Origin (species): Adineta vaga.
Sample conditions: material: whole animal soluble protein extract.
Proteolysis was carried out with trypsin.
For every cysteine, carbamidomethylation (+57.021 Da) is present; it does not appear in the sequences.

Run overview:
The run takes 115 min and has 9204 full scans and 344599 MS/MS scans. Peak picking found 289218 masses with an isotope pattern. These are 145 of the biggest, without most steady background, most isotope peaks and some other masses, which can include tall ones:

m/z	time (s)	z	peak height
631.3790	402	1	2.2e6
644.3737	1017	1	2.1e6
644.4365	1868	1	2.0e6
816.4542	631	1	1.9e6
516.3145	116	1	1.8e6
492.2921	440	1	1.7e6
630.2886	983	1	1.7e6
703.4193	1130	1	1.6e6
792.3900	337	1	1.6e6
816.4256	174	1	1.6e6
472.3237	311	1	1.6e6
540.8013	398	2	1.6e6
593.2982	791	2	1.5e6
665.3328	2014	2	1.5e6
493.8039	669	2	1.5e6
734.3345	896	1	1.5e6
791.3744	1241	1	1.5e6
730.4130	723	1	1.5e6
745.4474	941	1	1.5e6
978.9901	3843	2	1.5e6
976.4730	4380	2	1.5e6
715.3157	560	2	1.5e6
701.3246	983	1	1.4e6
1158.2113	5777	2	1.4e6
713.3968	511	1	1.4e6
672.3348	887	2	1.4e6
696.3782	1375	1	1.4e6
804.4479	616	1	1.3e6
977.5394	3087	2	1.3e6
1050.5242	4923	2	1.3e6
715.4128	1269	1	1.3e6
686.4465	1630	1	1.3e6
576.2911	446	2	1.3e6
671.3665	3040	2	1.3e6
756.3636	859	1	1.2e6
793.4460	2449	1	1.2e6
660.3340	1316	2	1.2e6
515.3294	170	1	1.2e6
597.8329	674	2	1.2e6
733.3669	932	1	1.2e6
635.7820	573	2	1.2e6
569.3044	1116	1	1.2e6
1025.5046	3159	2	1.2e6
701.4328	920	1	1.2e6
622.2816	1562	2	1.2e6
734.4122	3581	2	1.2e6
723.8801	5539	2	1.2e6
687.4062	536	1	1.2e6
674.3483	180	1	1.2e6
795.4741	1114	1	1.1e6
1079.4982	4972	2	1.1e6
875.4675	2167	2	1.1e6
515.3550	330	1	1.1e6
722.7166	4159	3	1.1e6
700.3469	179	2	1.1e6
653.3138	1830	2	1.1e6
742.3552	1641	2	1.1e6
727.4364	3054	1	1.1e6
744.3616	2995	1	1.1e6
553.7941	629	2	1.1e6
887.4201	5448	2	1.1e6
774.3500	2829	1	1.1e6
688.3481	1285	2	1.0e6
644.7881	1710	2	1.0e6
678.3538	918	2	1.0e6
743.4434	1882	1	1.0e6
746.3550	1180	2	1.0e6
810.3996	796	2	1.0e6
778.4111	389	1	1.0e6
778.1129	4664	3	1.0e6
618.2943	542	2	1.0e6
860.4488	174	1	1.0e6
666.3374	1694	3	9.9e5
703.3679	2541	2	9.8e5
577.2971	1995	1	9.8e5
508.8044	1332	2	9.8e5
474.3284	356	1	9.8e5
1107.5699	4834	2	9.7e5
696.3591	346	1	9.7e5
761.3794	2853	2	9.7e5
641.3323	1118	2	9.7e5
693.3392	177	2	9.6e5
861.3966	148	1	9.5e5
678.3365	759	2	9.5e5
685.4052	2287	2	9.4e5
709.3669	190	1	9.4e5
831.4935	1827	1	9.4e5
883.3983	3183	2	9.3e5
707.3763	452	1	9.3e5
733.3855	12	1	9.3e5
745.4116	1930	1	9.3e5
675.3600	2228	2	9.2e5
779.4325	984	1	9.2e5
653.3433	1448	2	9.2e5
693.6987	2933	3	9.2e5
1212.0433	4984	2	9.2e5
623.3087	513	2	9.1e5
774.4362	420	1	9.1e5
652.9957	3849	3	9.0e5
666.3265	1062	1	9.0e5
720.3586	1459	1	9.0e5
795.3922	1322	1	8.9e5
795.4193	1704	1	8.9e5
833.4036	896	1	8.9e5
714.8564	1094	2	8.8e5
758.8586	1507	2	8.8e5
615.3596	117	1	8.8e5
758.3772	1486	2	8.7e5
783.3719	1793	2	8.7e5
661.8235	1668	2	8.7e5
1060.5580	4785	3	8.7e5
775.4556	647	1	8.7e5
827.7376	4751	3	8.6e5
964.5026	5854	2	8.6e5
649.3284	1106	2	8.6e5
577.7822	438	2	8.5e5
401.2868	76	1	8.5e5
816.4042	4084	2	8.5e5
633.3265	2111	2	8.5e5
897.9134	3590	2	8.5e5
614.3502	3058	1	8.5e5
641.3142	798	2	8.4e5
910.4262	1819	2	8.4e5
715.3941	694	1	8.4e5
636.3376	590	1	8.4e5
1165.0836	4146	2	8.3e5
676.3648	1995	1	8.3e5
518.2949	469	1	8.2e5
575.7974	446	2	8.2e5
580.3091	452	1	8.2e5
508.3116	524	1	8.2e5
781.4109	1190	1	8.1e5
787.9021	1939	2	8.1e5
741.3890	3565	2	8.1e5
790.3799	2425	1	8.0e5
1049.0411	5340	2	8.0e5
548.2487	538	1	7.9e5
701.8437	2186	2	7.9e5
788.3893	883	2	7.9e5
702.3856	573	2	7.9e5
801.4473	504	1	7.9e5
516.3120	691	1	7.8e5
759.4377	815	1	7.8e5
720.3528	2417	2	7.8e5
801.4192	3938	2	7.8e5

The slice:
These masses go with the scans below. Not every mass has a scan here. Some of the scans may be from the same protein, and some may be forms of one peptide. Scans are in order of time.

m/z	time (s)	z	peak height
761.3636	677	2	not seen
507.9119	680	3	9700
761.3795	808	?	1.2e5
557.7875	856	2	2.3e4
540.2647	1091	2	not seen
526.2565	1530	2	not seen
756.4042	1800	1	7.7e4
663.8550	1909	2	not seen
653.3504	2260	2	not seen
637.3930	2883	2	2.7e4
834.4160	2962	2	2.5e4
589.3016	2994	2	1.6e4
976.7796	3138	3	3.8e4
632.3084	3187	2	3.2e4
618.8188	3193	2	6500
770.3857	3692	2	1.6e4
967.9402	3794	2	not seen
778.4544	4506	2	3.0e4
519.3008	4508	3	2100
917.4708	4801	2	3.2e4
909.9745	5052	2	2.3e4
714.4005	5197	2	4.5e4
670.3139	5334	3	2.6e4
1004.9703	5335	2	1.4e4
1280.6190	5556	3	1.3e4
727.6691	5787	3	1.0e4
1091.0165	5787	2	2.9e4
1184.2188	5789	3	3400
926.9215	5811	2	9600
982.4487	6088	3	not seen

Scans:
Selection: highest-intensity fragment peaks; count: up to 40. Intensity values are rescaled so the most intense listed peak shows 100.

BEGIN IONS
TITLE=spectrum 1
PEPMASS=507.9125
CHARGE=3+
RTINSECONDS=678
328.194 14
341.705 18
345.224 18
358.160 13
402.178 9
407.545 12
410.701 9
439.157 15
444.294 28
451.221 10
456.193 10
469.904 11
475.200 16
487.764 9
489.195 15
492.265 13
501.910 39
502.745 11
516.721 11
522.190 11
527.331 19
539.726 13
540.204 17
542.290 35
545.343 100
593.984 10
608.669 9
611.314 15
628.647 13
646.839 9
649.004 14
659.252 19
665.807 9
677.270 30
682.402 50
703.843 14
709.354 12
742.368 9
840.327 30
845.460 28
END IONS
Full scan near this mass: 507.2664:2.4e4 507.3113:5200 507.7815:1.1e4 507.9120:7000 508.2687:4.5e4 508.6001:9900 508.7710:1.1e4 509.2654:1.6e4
Matched peaks: 345.224: y3 | 444.294: y4 | 545.343: y5 | 682.402: y6 | 341.705: y6^2 | 845.460: y7 | 542.290: y9^2 | 407.545: y10^3 | 703.843: y12^2 | 439.157: b4 | 540.204: b5 | 677.270: b6 | 840.327: b7 | 489.195: b8^2 | 539.726: b9^2 | 328.194: y3-NH3 | 527.331: y5-H2O | 522.190: b5-H2O | 659.252: b6-H2O | 501.910: parent-H2O^3 | 402.178: int. THY
Top hit: DDAHTHYHTVIGR (0.99)

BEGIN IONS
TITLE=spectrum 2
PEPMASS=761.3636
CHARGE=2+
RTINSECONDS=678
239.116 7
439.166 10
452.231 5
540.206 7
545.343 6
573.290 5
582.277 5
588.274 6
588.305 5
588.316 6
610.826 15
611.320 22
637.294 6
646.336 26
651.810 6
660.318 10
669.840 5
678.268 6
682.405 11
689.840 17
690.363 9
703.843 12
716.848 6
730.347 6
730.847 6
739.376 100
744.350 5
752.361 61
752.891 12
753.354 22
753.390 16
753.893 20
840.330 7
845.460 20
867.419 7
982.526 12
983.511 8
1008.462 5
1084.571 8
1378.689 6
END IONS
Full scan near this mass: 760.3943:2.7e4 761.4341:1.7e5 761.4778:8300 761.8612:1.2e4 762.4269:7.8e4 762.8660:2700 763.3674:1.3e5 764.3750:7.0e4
Same neutral mass as scan 1, at another charge and at about the same time. The peaks in common include that scan's b4, b5, b7, y5, y6, y7 and y12^2.
Matched peaks: 545.343: y5 | 682.405: y6 | 845.460: y7 | 982.526: y8 | 610.826: y10^2 | 646.336: y11^2 | 703.843: y12^2 | 439.166: b4 | 540.206: b5 | 840.330: b7 | 752.361: parent-H2O^2
Top hit: DDAHTHYHTVIGR (0.99)

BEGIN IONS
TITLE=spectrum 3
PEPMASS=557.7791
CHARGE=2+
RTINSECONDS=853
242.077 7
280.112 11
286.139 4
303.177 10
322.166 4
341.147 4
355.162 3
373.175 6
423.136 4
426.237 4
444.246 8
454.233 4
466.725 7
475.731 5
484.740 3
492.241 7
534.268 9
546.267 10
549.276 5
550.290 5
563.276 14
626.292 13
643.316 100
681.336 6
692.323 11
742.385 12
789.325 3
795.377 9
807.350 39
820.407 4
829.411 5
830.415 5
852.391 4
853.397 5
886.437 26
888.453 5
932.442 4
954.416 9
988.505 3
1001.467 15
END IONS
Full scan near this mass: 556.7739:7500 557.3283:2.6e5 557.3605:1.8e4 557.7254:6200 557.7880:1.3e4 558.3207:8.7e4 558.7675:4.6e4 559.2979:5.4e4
Matched peaks: 303.177: y2 | 546.267: y4 | 643.316: y5 | 322.166: y5^2 | 742.385: y6 | 829.411: y7 | 886.437: y8 | 1001.467: y9 | 286.139: b3 | 373.175: b4 | 626.292: y5-NH3 | 355.162: b4-H2O | 454.233: b5-H2O | 549.276: parent-NH3^2 | 341.147: int. PQD | 830.415: y7 iso1
Top hit: LDGSVPQDQR (0.99)

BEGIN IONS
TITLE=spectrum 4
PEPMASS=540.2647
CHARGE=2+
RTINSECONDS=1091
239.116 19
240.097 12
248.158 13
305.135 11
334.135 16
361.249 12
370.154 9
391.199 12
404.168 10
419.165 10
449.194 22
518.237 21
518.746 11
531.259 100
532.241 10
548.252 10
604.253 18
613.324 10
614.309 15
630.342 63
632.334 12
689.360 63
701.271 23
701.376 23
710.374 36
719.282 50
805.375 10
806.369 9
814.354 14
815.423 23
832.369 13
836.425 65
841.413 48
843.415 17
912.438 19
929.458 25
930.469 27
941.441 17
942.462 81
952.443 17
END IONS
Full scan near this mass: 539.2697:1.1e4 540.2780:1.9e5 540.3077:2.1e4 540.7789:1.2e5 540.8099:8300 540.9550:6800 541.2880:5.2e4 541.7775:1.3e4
Matched peaks: 248.158: y2 | 361.249: y3 | 710.374: y6 | 841.413: y7 | 942.462: y8 | 239.116: b2 | 370.154: b3 | 604.253: b5 | 719.282: b6 | 832.369: b7 | 701.271: b6-H2O | 814.354: b7-H2O | 531.259: parent-H2O^2
Top hit: HTMAYDLTK (0.99)

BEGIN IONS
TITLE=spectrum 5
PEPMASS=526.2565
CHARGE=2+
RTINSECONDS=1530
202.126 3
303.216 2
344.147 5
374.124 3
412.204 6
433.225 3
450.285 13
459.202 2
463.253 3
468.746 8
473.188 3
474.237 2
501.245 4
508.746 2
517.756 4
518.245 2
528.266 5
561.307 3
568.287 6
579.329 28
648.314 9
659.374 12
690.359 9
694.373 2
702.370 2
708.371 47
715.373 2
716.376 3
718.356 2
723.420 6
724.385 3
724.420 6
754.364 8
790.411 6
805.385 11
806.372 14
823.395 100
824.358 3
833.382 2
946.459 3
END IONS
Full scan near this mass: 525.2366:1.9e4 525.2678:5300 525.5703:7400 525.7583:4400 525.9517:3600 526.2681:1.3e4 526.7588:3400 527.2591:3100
Matched peaks: 303.216: y2 | 450.285: y3 | 579.329: y4 | 708.371: y5 | 823.395: y6 | 412.204: y6^2 | 468.746: y7^2 | 344.147: b3 | 473.188: b4 | 690.359: y5-H2O | 805.385: y6-H2O | 806.372: y6-NH3 | 374.124: int. DEE
Top hit: DLDEEFKR (0.99)

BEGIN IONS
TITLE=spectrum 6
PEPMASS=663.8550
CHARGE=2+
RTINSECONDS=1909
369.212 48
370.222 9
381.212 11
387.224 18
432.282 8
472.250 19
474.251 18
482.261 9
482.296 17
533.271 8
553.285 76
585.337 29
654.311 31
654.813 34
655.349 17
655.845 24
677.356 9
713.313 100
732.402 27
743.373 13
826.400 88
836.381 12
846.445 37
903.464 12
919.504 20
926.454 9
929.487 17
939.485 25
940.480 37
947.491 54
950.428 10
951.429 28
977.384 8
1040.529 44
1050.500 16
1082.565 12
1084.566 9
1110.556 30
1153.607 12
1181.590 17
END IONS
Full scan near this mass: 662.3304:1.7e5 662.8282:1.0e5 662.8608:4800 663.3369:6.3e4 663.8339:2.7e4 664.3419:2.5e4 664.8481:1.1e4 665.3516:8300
Matched peaks: 553.285: y5 | 713.313: y6 | 826.400: y7 | 939.485: y8 | 1040.529: y9 | 1153.607: y10 | 387.224: b4 | 369.212: b4-H2O | 482.296: b5-H2O | 940.480: y8 iso1
Top hit: ATITILCPSGHR isolated at M+1 (0.99)

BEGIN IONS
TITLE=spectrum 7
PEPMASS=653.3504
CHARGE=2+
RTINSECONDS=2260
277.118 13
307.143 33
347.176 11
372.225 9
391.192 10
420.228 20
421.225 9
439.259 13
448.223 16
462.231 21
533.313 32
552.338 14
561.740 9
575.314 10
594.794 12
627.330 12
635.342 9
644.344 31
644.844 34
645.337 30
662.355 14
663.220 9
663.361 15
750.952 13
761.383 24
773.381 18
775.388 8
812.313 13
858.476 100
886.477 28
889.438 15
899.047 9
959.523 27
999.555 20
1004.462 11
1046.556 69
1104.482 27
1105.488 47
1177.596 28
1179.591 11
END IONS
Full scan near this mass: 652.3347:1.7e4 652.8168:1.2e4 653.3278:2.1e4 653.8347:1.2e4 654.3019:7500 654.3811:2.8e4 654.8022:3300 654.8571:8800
Matched peaks: 307.143: y2 | 420.228: y3 | 533.313: y4 | 662.355: y5 | 858.476: y7 | 959.523: y8 | 1046.556: y9 | 1177.596: y10 | 347.176: b3 | 448.223: b4 | 644.344: b6 | 773.381: b7 | 886.477: b8 | 999.555: b9 | 421.225: y7-NH3^2 | 552.338: int. PVEIL
Top hit: KMSTPVEILCK (0.99)

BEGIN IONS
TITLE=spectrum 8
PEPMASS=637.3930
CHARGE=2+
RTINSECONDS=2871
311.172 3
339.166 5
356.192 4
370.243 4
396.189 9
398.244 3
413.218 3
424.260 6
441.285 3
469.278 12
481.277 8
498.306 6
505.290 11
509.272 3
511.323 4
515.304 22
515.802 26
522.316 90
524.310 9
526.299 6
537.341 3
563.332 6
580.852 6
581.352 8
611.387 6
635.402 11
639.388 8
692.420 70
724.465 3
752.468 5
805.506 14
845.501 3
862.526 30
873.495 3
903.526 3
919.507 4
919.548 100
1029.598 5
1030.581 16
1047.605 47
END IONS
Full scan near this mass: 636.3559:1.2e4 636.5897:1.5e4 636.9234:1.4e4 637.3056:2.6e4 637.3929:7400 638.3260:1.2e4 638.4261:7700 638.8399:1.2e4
Matched peaks: 522.316: y4 | 635.402: y5 | 692.420: y6 | 805.506: y7 | 862.526: y8 | 919.548: y9 | 1047.605: y10 | 524.310: y10^2 | 580.852: y11^2 | 469.278: b5 | 639.388: b7 | 752.468: b8 | 505.290: y4-NH3 | 845.501: y8-NH3 | 1030.581: y10-NH3 | 441.285: a5 | 611.387: a7 | 356.192: int. LQGG | 581.352: y11^2 iso1
Top hit: ILQGGIGIPHIR (0.99)

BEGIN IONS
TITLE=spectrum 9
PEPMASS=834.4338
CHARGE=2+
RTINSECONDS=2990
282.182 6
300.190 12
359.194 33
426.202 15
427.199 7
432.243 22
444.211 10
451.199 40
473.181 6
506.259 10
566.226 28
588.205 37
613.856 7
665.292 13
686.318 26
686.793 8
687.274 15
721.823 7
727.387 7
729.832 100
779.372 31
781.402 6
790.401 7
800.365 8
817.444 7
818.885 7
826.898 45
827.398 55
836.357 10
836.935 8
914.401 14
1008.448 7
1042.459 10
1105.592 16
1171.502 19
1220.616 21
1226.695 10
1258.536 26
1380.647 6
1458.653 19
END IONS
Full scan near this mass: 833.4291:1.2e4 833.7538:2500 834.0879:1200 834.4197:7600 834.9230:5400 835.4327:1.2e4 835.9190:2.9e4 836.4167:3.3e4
Matched peaks: 359.194: y3 | 506.259: y4 | 779.372: y6
Top hit: KVISCLSTCIFPDK (0.60) / none of these (0.40)

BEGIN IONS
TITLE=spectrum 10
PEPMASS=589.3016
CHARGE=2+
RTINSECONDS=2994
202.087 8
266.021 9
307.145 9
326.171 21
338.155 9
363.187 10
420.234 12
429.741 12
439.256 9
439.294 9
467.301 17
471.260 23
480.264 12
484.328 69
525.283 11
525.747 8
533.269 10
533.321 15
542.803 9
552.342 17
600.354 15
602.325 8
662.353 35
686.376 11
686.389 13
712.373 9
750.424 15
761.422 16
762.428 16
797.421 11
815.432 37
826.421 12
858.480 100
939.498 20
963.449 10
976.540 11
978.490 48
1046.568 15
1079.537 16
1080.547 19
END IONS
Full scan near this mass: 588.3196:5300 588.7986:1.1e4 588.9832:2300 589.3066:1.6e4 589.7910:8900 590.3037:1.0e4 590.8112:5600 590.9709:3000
Against scan 7, this peptide measures about 128.10 Da lighter. Shared peaks include scan 7's y2, y3, y4, y5, y7 and y9.
Matched peaks: 307.145: y2 | 420.234: y3 | 533.321: y4 | 662.353: y5 | 761.422: y6 | 858.480: y7 | 429.741: y7^2 | 480.264: y8^2 | 1046.568: y9 | 471.260: y8-H2O^2 | 326.171: int. PVE | 439.256: int. PVEI | 552.342: int. PVEIL | 712.373: int. PVEILC
Top hit: MSTPVEILCK (0.99)

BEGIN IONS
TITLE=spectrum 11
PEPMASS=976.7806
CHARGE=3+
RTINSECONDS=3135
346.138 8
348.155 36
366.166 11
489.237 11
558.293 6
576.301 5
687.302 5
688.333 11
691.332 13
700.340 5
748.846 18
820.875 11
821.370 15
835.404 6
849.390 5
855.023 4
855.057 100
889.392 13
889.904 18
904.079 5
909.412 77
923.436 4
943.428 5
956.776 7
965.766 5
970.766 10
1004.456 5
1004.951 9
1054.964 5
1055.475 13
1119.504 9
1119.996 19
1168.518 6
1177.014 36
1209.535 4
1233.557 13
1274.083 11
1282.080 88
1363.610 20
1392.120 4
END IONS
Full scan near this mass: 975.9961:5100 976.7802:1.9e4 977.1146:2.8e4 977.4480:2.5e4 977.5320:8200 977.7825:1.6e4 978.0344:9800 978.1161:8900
Matched peaks: -
Top hit: no confident match

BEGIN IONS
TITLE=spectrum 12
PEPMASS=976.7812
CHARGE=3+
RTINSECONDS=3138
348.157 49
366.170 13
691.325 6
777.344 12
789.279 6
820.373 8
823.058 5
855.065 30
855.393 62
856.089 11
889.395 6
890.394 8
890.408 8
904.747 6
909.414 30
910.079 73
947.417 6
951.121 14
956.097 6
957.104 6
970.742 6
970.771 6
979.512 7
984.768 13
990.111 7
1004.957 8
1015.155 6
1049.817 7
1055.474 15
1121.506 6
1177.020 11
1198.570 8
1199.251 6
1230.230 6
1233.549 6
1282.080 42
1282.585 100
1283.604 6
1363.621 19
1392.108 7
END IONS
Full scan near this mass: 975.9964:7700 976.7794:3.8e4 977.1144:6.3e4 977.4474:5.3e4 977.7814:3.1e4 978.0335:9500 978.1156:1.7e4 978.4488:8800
Matched peaks: -
Top hit: no peptide assigned

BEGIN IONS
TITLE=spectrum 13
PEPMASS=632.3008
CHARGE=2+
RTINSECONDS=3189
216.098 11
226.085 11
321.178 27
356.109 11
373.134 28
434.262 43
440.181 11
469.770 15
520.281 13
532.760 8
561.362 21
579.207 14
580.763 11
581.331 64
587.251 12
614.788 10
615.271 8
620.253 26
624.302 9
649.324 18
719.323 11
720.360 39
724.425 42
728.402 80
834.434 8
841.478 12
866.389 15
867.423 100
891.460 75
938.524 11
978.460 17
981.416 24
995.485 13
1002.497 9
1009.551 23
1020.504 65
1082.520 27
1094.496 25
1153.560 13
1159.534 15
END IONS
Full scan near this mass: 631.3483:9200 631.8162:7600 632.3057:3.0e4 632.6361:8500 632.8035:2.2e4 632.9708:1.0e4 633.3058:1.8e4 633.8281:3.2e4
Matched peaks: 321.178: y3 | 434.262: y4 | 581.331: y5 | 728.402: y6 | 891.460: y7 | 1020.504: y8 | 373.134: b3 | 1002.497: y8-H2O | 226.085: b2-H2O | 356.109: b3-NH3 | 216.098: a2 | 440.181: int. EYF | 587.251: int. EYFF
Top hit: NEEYFFISSK (0.99)
Likely also present: AVLDFVDENDK (2+, m/z 632.81): 620.253: y5 | 719.323: y6 | 866.389: y7 | 981.416: y8 | 1094.496: y9

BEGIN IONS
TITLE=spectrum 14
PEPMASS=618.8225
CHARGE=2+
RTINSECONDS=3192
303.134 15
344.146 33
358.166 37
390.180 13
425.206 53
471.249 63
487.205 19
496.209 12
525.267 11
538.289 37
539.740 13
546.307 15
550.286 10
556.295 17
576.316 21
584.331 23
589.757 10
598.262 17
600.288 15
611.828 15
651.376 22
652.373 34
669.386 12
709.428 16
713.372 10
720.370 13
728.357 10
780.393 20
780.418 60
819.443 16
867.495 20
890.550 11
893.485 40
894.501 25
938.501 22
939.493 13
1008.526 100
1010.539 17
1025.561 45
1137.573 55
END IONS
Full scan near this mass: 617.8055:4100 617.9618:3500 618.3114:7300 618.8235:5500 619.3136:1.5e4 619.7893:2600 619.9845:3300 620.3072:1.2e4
Matched peaks: 425.206: y3 | 538.289: y4 | 651.376: y5 | 780.418: y6 | 1008.526: y8 | 1137.573: y9 | 344.146: b3 | 471.249: int. DIEL | 487.205: int. EDIE
Top hit: VEDIELIYDK (0.99)

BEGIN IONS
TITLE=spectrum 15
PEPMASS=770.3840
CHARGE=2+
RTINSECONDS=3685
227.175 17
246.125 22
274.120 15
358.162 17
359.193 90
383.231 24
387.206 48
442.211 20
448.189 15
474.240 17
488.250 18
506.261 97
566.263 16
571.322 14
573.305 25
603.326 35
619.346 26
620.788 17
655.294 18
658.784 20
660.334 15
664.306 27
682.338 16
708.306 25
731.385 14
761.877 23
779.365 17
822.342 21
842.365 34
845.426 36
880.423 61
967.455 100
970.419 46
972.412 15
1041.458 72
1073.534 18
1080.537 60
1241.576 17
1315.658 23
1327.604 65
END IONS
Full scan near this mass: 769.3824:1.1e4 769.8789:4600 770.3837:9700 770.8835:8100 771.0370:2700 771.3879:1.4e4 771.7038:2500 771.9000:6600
Matched peaks: 359.193: y3 | 506.261: y4 | 619.346: y5 | 880.423: y7 | 967.455: y8 | 1080.537: y9 | 620.788: y10^2 | 1327.604: y11 | 664.306: y11^2 | 573.305: b5 | 660.334: b6 | 488.250: y4-H2O | 655.294: y11-H2O^2 | 442.211: b4-H2O | 274.120: int. CL | 448.189: int. SCLS | 474.240: int. ISCL
Top hit: VISCLSTCIFPDK (0.99)

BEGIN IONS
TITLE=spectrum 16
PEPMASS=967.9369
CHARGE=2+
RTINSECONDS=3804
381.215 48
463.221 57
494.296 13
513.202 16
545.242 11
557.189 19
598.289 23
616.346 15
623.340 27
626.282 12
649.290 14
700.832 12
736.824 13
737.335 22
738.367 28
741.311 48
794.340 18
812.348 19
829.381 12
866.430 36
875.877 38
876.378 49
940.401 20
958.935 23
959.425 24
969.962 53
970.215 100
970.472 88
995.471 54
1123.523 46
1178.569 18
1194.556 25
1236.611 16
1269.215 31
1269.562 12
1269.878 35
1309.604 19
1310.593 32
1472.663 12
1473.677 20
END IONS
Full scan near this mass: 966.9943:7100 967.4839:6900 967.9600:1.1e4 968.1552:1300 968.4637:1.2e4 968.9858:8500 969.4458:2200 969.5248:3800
Matched peaks: 381.215: y3 | 494.296: y4 | 623.340: y5 | 738.367: y6 | 866.430: y7 | 995.471: y8 | 1123.523: y9 | 1194.556: y10 | 1309.604: y11 | 1472.663: y12 | 736.824: y12^2 | 794.340: y13^2 | 875.877: y14^2 | 463.221: b4 | 626.282: b5 | 741.311: b6 | 812.348: b7 | 940.401: b8 | 598.289: a5 | 958.935: parent-H2O^2 | 959.425: parent-NH3^2 | 557.189: int. YDYD | 876.378: y14^2 iso1 | 1473.677: y12 iso1
Top hit: ALYDYDAQEQDELSFK (0.99)

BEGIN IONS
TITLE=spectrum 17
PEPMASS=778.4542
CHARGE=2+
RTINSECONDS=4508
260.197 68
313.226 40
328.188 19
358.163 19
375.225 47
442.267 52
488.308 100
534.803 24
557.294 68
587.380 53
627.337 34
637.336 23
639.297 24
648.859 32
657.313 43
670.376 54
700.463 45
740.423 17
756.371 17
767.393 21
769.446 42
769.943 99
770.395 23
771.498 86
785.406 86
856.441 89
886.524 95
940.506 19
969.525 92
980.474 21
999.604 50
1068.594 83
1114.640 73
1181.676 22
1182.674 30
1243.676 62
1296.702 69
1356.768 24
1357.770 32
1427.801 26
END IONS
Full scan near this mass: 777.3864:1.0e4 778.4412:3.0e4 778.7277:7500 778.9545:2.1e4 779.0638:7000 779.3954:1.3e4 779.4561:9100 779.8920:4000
Matched peaks: 260.197: y2 | 375.225: y3 | 488.308: y4 | 587.380: y5 | 700.463: y6 | 771.498: y7 | 886.524: y8 | 999.604: y9 | 1114.640: y10 | 1243.676: y11 | 1356.768: y12 | 1427.801: y13 | 313.226: b3 | 442.267: b4 | 557.294: b5 | 670.376: b6 | 785.406: b7 | 856.441: b8 | 969.525: b9 | 1068.594: b10 | 534.803: b10^2 | 1181.676: b11 | 1296.702: b12 | 648.859: b12^2 | 767.393: b7-H2O | 769.446: parent-H2O^2 | 769.943: parent-NH3^2 | 328.188: int. VLD | 358.163: int. IED | 1182.674: b11 iso1 | 1357.770: y12 iso1
Top hit: KAIEDLDALVLDIK (0.99)

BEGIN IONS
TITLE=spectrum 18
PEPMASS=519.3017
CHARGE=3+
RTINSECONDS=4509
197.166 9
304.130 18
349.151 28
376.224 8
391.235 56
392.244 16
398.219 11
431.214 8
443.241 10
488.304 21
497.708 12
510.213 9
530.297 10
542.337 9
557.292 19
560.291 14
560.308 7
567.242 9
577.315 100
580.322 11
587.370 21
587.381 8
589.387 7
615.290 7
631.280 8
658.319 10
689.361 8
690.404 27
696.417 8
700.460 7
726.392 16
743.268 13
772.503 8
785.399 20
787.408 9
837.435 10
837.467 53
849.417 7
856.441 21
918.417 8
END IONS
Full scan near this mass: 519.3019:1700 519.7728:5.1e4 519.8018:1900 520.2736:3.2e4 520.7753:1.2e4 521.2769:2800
Same neutral mass as scan 17, at another charge and at about the same time. Recurring here: scan 17's b5, b7, b8, y4, y5 and y6.
Matched peaks: 488.304: y4 | 587.381: y5 | 700.460: y6 | 557.292: b5 | 785.399: b7 | 856.441: b8
Top hit: KAIEDLDALVLDIK (0.90)

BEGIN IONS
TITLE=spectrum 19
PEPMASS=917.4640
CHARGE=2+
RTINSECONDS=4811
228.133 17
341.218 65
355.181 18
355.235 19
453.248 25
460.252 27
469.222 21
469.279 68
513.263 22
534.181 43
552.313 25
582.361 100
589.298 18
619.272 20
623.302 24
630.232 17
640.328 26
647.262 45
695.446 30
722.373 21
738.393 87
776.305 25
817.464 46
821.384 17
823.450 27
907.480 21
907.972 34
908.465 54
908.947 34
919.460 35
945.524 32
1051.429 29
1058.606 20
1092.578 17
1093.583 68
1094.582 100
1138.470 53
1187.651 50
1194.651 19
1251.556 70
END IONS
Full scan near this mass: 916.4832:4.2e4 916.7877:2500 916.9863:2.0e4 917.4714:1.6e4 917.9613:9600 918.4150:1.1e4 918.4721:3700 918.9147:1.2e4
Matched peaks: 817.464: y7 | 945.524: y8 | 1058.606: y9 | 1187.651: y10 | 534.181: b5 | 647.262: b6 | 776.305: b7 | 630.232: b6-NH3 | 619.272: a6 | 908.947: parent-NH3^2
Top hit: CMGNAIEIQESLDLLK (0.85) / none of these (0.15)

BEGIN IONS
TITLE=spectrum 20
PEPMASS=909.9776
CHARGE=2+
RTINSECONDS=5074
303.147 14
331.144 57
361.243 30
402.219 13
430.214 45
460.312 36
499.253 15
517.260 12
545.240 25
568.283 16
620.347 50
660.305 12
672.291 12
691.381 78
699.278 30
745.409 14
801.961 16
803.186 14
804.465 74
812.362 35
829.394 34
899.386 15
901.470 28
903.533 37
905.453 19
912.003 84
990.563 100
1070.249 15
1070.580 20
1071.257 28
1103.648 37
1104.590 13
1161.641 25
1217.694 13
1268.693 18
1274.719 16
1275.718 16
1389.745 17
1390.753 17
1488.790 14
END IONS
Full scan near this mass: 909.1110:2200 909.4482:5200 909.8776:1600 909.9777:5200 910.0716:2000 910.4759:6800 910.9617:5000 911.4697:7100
Matched peaks: -
Top hit: unassigned

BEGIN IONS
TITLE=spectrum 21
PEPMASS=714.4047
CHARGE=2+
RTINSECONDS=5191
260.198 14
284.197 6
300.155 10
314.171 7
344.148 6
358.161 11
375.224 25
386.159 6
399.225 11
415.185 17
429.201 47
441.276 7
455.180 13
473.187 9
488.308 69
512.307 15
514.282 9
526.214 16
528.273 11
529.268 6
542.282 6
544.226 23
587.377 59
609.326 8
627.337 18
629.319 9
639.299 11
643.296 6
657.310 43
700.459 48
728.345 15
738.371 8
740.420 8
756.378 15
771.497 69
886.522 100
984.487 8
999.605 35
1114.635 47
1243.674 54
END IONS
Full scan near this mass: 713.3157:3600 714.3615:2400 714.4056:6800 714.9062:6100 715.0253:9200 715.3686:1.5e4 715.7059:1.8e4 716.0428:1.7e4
Relative to scan 18, the neutral mass is about 128.09 Da lighter. Recurring here: that scan's y4, y5 and y6. Shifted by that mass: that scan's b5 to 429.201 (b4 here), b7 to 657.310 (b6 here), b8 to 728.345 (b7 here).
Matched peaks: 260.198: y2 | 375.224: y3 | 488.308: y4 | 587.377: y5 | 700.459: y6 | 771.497: y7 | 886.522: y8 | 999.605: y9 | 1114.635: y10 | 1243.674: y11 | 314.171: b3 | 429.201: b4 | 542.282: b5 | 657.310: b6 | 728.345: b7 | 639.299: b6-H2O | 284.197: int. ALV | 300.155: int. LDA | 358.161: int. IED | 399.225: int. DALV | 415.185: int. DLDA | 473.187: int. EDLD
Top hit: AIEDLDALVLDIK (0.99)

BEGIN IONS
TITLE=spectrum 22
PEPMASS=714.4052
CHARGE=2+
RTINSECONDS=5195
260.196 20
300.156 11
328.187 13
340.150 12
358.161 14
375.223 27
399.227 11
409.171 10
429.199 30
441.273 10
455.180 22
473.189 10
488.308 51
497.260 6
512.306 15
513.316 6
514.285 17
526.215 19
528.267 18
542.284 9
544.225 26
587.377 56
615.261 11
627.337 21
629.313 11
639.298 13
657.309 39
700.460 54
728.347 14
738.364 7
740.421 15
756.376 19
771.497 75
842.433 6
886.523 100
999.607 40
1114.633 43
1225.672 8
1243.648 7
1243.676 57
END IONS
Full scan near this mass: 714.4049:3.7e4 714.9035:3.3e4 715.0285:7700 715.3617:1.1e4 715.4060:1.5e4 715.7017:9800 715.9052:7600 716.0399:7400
The same precursor as scan 21 and at about the same time. Shared peaks include scan 21's y4, y5, y6, y7, y8, y9, y10 and y11.
Matched peaks: 260.196: y2 | 375.223: y3 | 488.308: y4 | 587.377: y5 | 700.460: y6 | 771.497: y7 | 886.523: y8 | 999.607: y9 | 1114.633: y10 | 1243.676: y11 | 429.199: b4 | 542.284: b5 | 657.309: b6 | 728.347: b7 | 1225.672: y11-H2O | 639.298: b6-H2O | 514.285: a5 | 629.313: a6 | 300.156: int. LDA | 328.187: int. VLD | 340.150: int. IED-H2O | 358.161: int. IED | 441.273: int. LVLD | 473.189: int. EDLD
Top hit: AIEDLDALVLDIK (0.99)

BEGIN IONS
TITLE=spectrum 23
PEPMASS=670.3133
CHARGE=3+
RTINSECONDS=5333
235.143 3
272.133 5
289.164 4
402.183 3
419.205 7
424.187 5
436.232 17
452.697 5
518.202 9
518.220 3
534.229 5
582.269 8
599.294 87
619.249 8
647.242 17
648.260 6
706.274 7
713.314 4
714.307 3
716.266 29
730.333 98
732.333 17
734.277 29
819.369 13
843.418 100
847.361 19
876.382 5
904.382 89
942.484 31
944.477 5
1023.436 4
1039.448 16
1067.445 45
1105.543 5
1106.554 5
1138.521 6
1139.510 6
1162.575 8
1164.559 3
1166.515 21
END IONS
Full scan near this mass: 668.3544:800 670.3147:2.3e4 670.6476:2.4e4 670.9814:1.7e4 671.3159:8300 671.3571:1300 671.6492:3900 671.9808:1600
Matched peaks: 289.164: y2 | 436.232: y3 | 599.294: y4 | 730.333: y5 | 843.418: y6 | 942.484: y7 | 1105.543: y8 | 1162.575: y9 | 272.133: b2 | 518.202: b4 | 647.242: b5 | 734.277: b6 | 847.361: b7 | 424.187: b7^2 | 904.382: b8 | 452.697: b8^2 | 1067.445: b9 | 534.229: b9^2 | 1166.515: b10 | 419.205: y3-NH3 | 582.269: y4-NH3 | 713.314: y5-NH3 | 716.266: b6-H2O | 619.249: a5 | 819.369: a7 | 876.382: a8 | 1039.448: a9 | 1138.521: a10 | 1106.554: y8 iso1
Top hit: RDDMESLGYVLMYFNR (0.99)

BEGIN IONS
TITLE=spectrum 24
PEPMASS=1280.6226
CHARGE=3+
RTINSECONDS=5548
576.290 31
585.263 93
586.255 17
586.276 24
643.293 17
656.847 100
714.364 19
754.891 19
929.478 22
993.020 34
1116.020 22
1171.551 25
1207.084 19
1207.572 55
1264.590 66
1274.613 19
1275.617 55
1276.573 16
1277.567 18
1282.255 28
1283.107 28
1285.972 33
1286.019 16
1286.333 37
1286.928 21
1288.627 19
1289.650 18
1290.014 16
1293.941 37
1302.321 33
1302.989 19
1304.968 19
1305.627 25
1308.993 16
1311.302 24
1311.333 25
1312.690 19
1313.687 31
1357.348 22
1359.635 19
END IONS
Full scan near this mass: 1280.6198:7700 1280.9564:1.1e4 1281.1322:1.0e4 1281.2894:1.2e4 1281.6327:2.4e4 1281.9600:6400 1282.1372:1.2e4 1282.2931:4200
Matched peaks: 576.290: y4 | 1312.690: y11 | 656.847: y11^2 | 714.364: y12^2 | 585.263: b5 | 1276.573: b12 | 1171.551: b21^2 | 1207.084: b22^2 | 1264.590: b23^2 | 1274.613: parent-H2O^3 | 1277.567: b12 iso1
Top hit: NNDQLGYTDAAINLHTDQPFIADPPGMQLLQCIR (0.60) / none of these (0.40)

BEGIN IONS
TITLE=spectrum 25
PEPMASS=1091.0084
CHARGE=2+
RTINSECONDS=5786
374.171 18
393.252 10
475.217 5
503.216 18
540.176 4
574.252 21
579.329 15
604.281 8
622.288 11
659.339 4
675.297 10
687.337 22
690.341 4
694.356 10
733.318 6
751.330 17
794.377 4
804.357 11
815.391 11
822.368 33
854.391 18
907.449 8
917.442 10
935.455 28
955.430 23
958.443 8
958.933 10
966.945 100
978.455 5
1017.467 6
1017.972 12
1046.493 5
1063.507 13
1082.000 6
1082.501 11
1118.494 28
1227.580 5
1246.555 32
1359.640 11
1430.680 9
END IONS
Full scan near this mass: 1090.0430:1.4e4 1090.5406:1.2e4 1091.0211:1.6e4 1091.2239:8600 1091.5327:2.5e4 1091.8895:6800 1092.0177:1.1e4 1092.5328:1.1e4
Matched peaks: 393.252: y3 | 579.329: y4 | 694.356: y5 | 854.391: y6 | 955.430: y7 | 1118.494: y8 | 1246.555: y9 | 1359.640: y10 | 1430.680: y11 | 966.945: y15^2 | 1017.467: y16^2 | 622.288: b5 | 751.330: b6 | 822.368: b7 | 935.455: b8 | 1063.507: b9 | 604.281: b5-H2O | 733.318: b6-H2O | 804.357: b7-H2O | 917.442: b8-H2O | 1046.493: b9-NH3 | 794.377: a7 | 1082.000: parent-H2O^2 | 1082.501: parent-NH3^2 | 374.171: int. PFE | 475.217: int. TPFE | 503.216: int. PFEE | 540.176: int. YTCD | 574.252: int. PFEEA | 687.337: int. PFEEAI | 1017.972: y16^2 iso1
Top hit: FTPFEEAIQYTCDWFVK (0.99)

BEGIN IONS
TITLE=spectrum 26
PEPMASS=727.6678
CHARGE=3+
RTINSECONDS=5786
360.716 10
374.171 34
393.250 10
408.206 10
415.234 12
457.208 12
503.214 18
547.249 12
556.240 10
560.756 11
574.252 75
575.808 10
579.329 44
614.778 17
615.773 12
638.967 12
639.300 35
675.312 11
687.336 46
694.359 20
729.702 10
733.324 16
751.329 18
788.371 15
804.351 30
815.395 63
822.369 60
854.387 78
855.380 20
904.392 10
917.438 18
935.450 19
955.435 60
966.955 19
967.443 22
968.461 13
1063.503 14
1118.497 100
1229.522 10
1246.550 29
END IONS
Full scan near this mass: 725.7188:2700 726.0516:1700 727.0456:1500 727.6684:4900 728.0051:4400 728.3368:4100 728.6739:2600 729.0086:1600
The same neutral mass as scan 25, in a different charge state and at about the same time. The peaks in common include that scan's y3, y4, y5, y6, y7, y8, y9 and y15^2.
Matched peaks: 393.250: y3 | 579.329: y4 | 694.359: y5 | 854.387: y6 | 955.435: y7 | 1118.497: y8 | 1246.550: y9 | 966.955: y15^2 | 751.329: b6 | 822.369: b7 | 935.450: b8 | 1063.503: b9 | 1229.522: y9-NH3 | 614.778: y9-H2O^2 | 733.324: b6-H2O | 804.351: b7-H2O | 917.438: b8-H2O | 374.171: int. PFE | 503.214: int. PFEE | 574.252: int. PFEEA | 687.336: int. PFEEAI
Top hit: FTPFEEAIQYTCDWFVK (0.99)

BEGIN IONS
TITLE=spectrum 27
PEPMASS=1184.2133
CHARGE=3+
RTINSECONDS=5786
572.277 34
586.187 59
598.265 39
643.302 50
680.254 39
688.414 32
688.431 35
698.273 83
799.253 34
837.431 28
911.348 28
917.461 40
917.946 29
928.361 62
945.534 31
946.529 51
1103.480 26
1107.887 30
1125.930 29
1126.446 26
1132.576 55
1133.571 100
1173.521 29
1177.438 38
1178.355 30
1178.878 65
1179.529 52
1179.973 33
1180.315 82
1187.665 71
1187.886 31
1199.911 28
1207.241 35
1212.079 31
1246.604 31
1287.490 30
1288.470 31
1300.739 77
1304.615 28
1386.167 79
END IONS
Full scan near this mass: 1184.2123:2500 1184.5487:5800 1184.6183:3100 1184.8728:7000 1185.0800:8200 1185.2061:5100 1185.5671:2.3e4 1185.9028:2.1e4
Matched peaks: 688.431: y6 | 945.534: y8 | 1187.665: y10 | 1300.739: y11 | 837.431: y15^2 | 917.461: y16^2 | 1132.576: y20^2 | 1246.604: y22^2 | 698.273: b5 | 928.361: b7 | 1287.490: b10 | 680.254: b5-H2O
Top hit: TCCYITEMNNPIGYCMGNAIEIQESLDLLK (0.90)

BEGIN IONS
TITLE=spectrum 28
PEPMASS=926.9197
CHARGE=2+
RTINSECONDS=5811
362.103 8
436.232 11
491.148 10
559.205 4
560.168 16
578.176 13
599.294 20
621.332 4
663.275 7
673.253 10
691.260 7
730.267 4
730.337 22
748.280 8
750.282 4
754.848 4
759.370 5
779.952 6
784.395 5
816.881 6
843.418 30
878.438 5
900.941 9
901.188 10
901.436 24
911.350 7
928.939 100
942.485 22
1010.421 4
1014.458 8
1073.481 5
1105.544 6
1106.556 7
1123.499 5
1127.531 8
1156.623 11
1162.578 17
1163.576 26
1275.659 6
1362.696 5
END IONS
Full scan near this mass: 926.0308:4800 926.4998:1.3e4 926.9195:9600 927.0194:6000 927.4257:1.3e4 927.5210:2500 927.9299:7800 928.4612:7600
Against scan 23, this peptide measures about 156.09 Da lighter. The peaks in common include that scan's y3, y4, y5, y6, y7, y8 and y9. Moved by the same mass: that scan's b4 to 362.103 (b3 here), b5 to 491.148 (b4 here), b6 to 578.176 (b5 here), b7 to 691.260 (b6 here), b8 to 748.280 (b7 here).
Matched peaks: 436.232: y3 | 599.294: y4 | 730.337: y5 | 843.418: y6 | 942.485: y7 | 1105.544: y8 | 1162.578: y9 | 1275.659: y10 | 1362.696: y11 | 362.103: b3 | 491.148: b4 | 578.176: b5 | 691.260: b6 | 748.280: b7 | 911.350: b8 | 1010.421: b9 | 1123.499: b10 | 560.168: b5-H2O | 673.253: b6-H2O | 730.267: b7-H2O | 1106.556: y8 iso1
Top hit: DDMESLGYVLMYFNR (0.99)

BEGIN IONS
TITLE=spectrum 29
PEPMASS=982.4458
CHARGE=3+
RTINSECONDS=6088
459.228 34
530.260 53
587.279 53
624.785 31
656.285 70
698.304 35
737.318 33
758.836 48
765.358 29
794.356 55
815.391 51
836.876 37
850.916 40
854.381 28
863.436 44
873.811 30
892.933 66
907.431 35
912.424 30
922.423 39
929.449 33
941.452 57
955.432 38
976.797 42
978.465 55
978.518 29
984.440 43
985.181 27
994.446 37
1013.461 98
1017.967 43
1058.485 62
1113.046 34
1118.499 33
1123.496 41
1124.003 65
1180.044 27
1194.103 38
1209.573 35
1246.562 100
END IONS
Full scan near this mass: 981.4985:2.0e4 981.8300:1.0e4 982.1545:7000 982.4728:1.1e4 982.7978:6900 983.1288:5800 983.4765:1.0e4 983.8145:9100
Relative to scan 25, this peptide measures about 764.31 Da heavier. Shared peaks include that scan's y6, y7, y8 and y9.
Matched peaks: 854.381: y6 | 955.432: y7 | 1118.499: y8 | 1246.562: y9 | 765.358: b6 | 912.424: b7 | 1013.461: b8 | 737.318: int. PDFQ(deam)FT
Top hit: YLPDFQ(deam)FTPFEEAIQYTCDWFVK (0.80) / none of these (0.20)

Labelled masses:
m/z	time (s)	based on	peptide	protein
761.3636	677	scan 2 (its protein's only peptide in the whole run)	DDAHTHYHTVIGR	Uncharacterized protein (A0A814QC86) (rests on one peptide)
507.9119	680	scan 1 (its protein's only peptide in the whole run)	DDAHTHYHTVIGR	Uncharacterized protein (A0A814QC86) (rests on one peptide)
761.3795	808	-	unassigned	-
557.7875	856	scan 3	LDGSVPQDQR	Uncharacterized protein (A0A813XMN6)
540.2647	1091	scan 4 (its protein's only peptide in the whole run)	HTMAYDLTK	TUG ubiquitin-like domain-containing protein (A0A814ZBE6) (rests on one peptide)
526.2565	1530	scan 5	DLDEEFKR	Uncharacterized protein (A0A813XMN6)
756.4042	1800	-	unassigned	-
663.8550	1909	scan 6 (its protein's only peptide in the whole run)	ATITILCPSGHR isolated at M+1	TUG ubiquitin-like domain-containing protein (A0A814ZBE6) (rests on one peptide)
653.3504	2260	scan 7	KMSTPVEILCK	non-specific serine/threonine protein kinase (A0A815CTW5)
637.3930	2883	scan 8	ILQGGIGIPHIR	a variant or close relative of non-specific serine/threonine protein kinase (A0A815CTW5)
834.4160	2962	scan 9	KVISCLSTCIFPDK (uncertain)	GDP-L-fucose synthase (A0A814CYE8), if the peptide is right
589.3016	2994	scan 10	MSTPVEILCK	non-specific serine/threonine protein kinase (A0A815CTW5)
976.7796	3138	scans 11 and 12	unassigned	-
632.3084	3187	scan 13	NEEYFFISSK	GDP-L-fucose synthase (A0A814CYE8)
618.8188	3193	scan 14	VEDIELIYDK	trimethyllysine dioxygenase (A0A814Q9X7)
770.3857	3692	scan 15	VISCLSTCIFPDK	GDP-L-fucose synthase (A0A814CYE8)
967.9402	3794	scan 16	ALYDYDAQEQDELSFK	Uncharacterized protein (A0A813XMN6)
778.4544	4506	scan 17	KAIEDLDALVLDIK	Thymidine phosphorylase (A0A815RI40)
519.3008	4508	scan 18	KAIEDLDALVLDIK	Thymidine phosphorylase (A0A815RI40)
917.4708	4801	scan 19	CMGNAIEIQESLDLLK	Thymidine phosphorylase (A0A815RI40)
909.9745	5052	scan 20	unassigned	-
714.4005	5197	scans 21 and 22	AIEDLDALVLDIK	Thymidine phosphorylase (A0A815RI40)
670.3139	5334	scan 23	RDDMESLGYVLMYFNR	non-specific serine/threonine protein kinase (A0A815CTW5)
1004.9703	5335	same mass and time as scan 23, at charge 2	RDDMESLGYVLMYFNR	non-specific serine/threonine protein kinase (A0A815CTW5)
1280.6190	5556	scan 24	NNDQLGYTDAAINLHTDQPFIADPPGMQLLQCIR (uncertain)	trimethyllysine dioxygenase (A0A814Q9X7), if the peptide is right
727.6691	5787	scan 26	FTPFEEAIQYTCDWFVK	GDP-L-fucose synthase (A0A814CYE8)
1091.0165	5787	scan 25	FTPFEEAIQYTCDWFVK	GDP-L-fucose synthase (A0A814CYE8)
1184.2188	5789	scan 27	TCCYITEMNNPIGYCMGNAIEIQESLDLLK	Thymidine phosphorylase (A0A815RI40)
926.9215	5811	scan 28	DDMESLGYVLMYFNR	non-specific serine/threonine protein kinase (A0A815CTW5)
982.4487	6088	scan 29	YLPDFQ(deam)FTPFEEAIQYTCDWFVK (uncertain)	GDP-L-fucose synthase (A0A814CYE8), if the peptide is right

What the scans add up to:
- Scans 3, 5 and 16: 3 peptides of Uncharacterized protein (QVE165_LOCUS7860, A0A813XMN6, Adineta steineri). These scans cover residues 137-144, 182-191 and 552-567 of its 603 residues.
- Scans 4 and 6: 2 peptides of TUG ubiquitin-like domain-containing protein (IZO911_LOCUS30780, A0A814ZBE6, Adineta steineri). These scans cover residues 4-15 and 345-353 of its 570 residues.
- Scans 7, 8, 10, 23 and 28: 5 peptides of non-specific serine/threonine protein kinase (XAT740_LOCUS28378, A0A815CTW5, Adineta ricciae) or of its close relatives.
- Scans 13, 15, 25 and 26: 3 peptides of GDP-L-fucose synthase (EDS130_LOCUS12200, A0A814CYE8, Adineta ricciae). These scans cover residues 37-46, 111-123 and 300-316 of its 323 residues. Scans 9 and 29 may belong here too.
- Scans 17, 18, 19, 21, 22 and 27: 4 peptides of Thymidine phosphorylase (QVE165_LOCUS41877, A0A815RI40, Adineta steineri). These scans cover residues 193-206 and 237-266 of its 451 residues.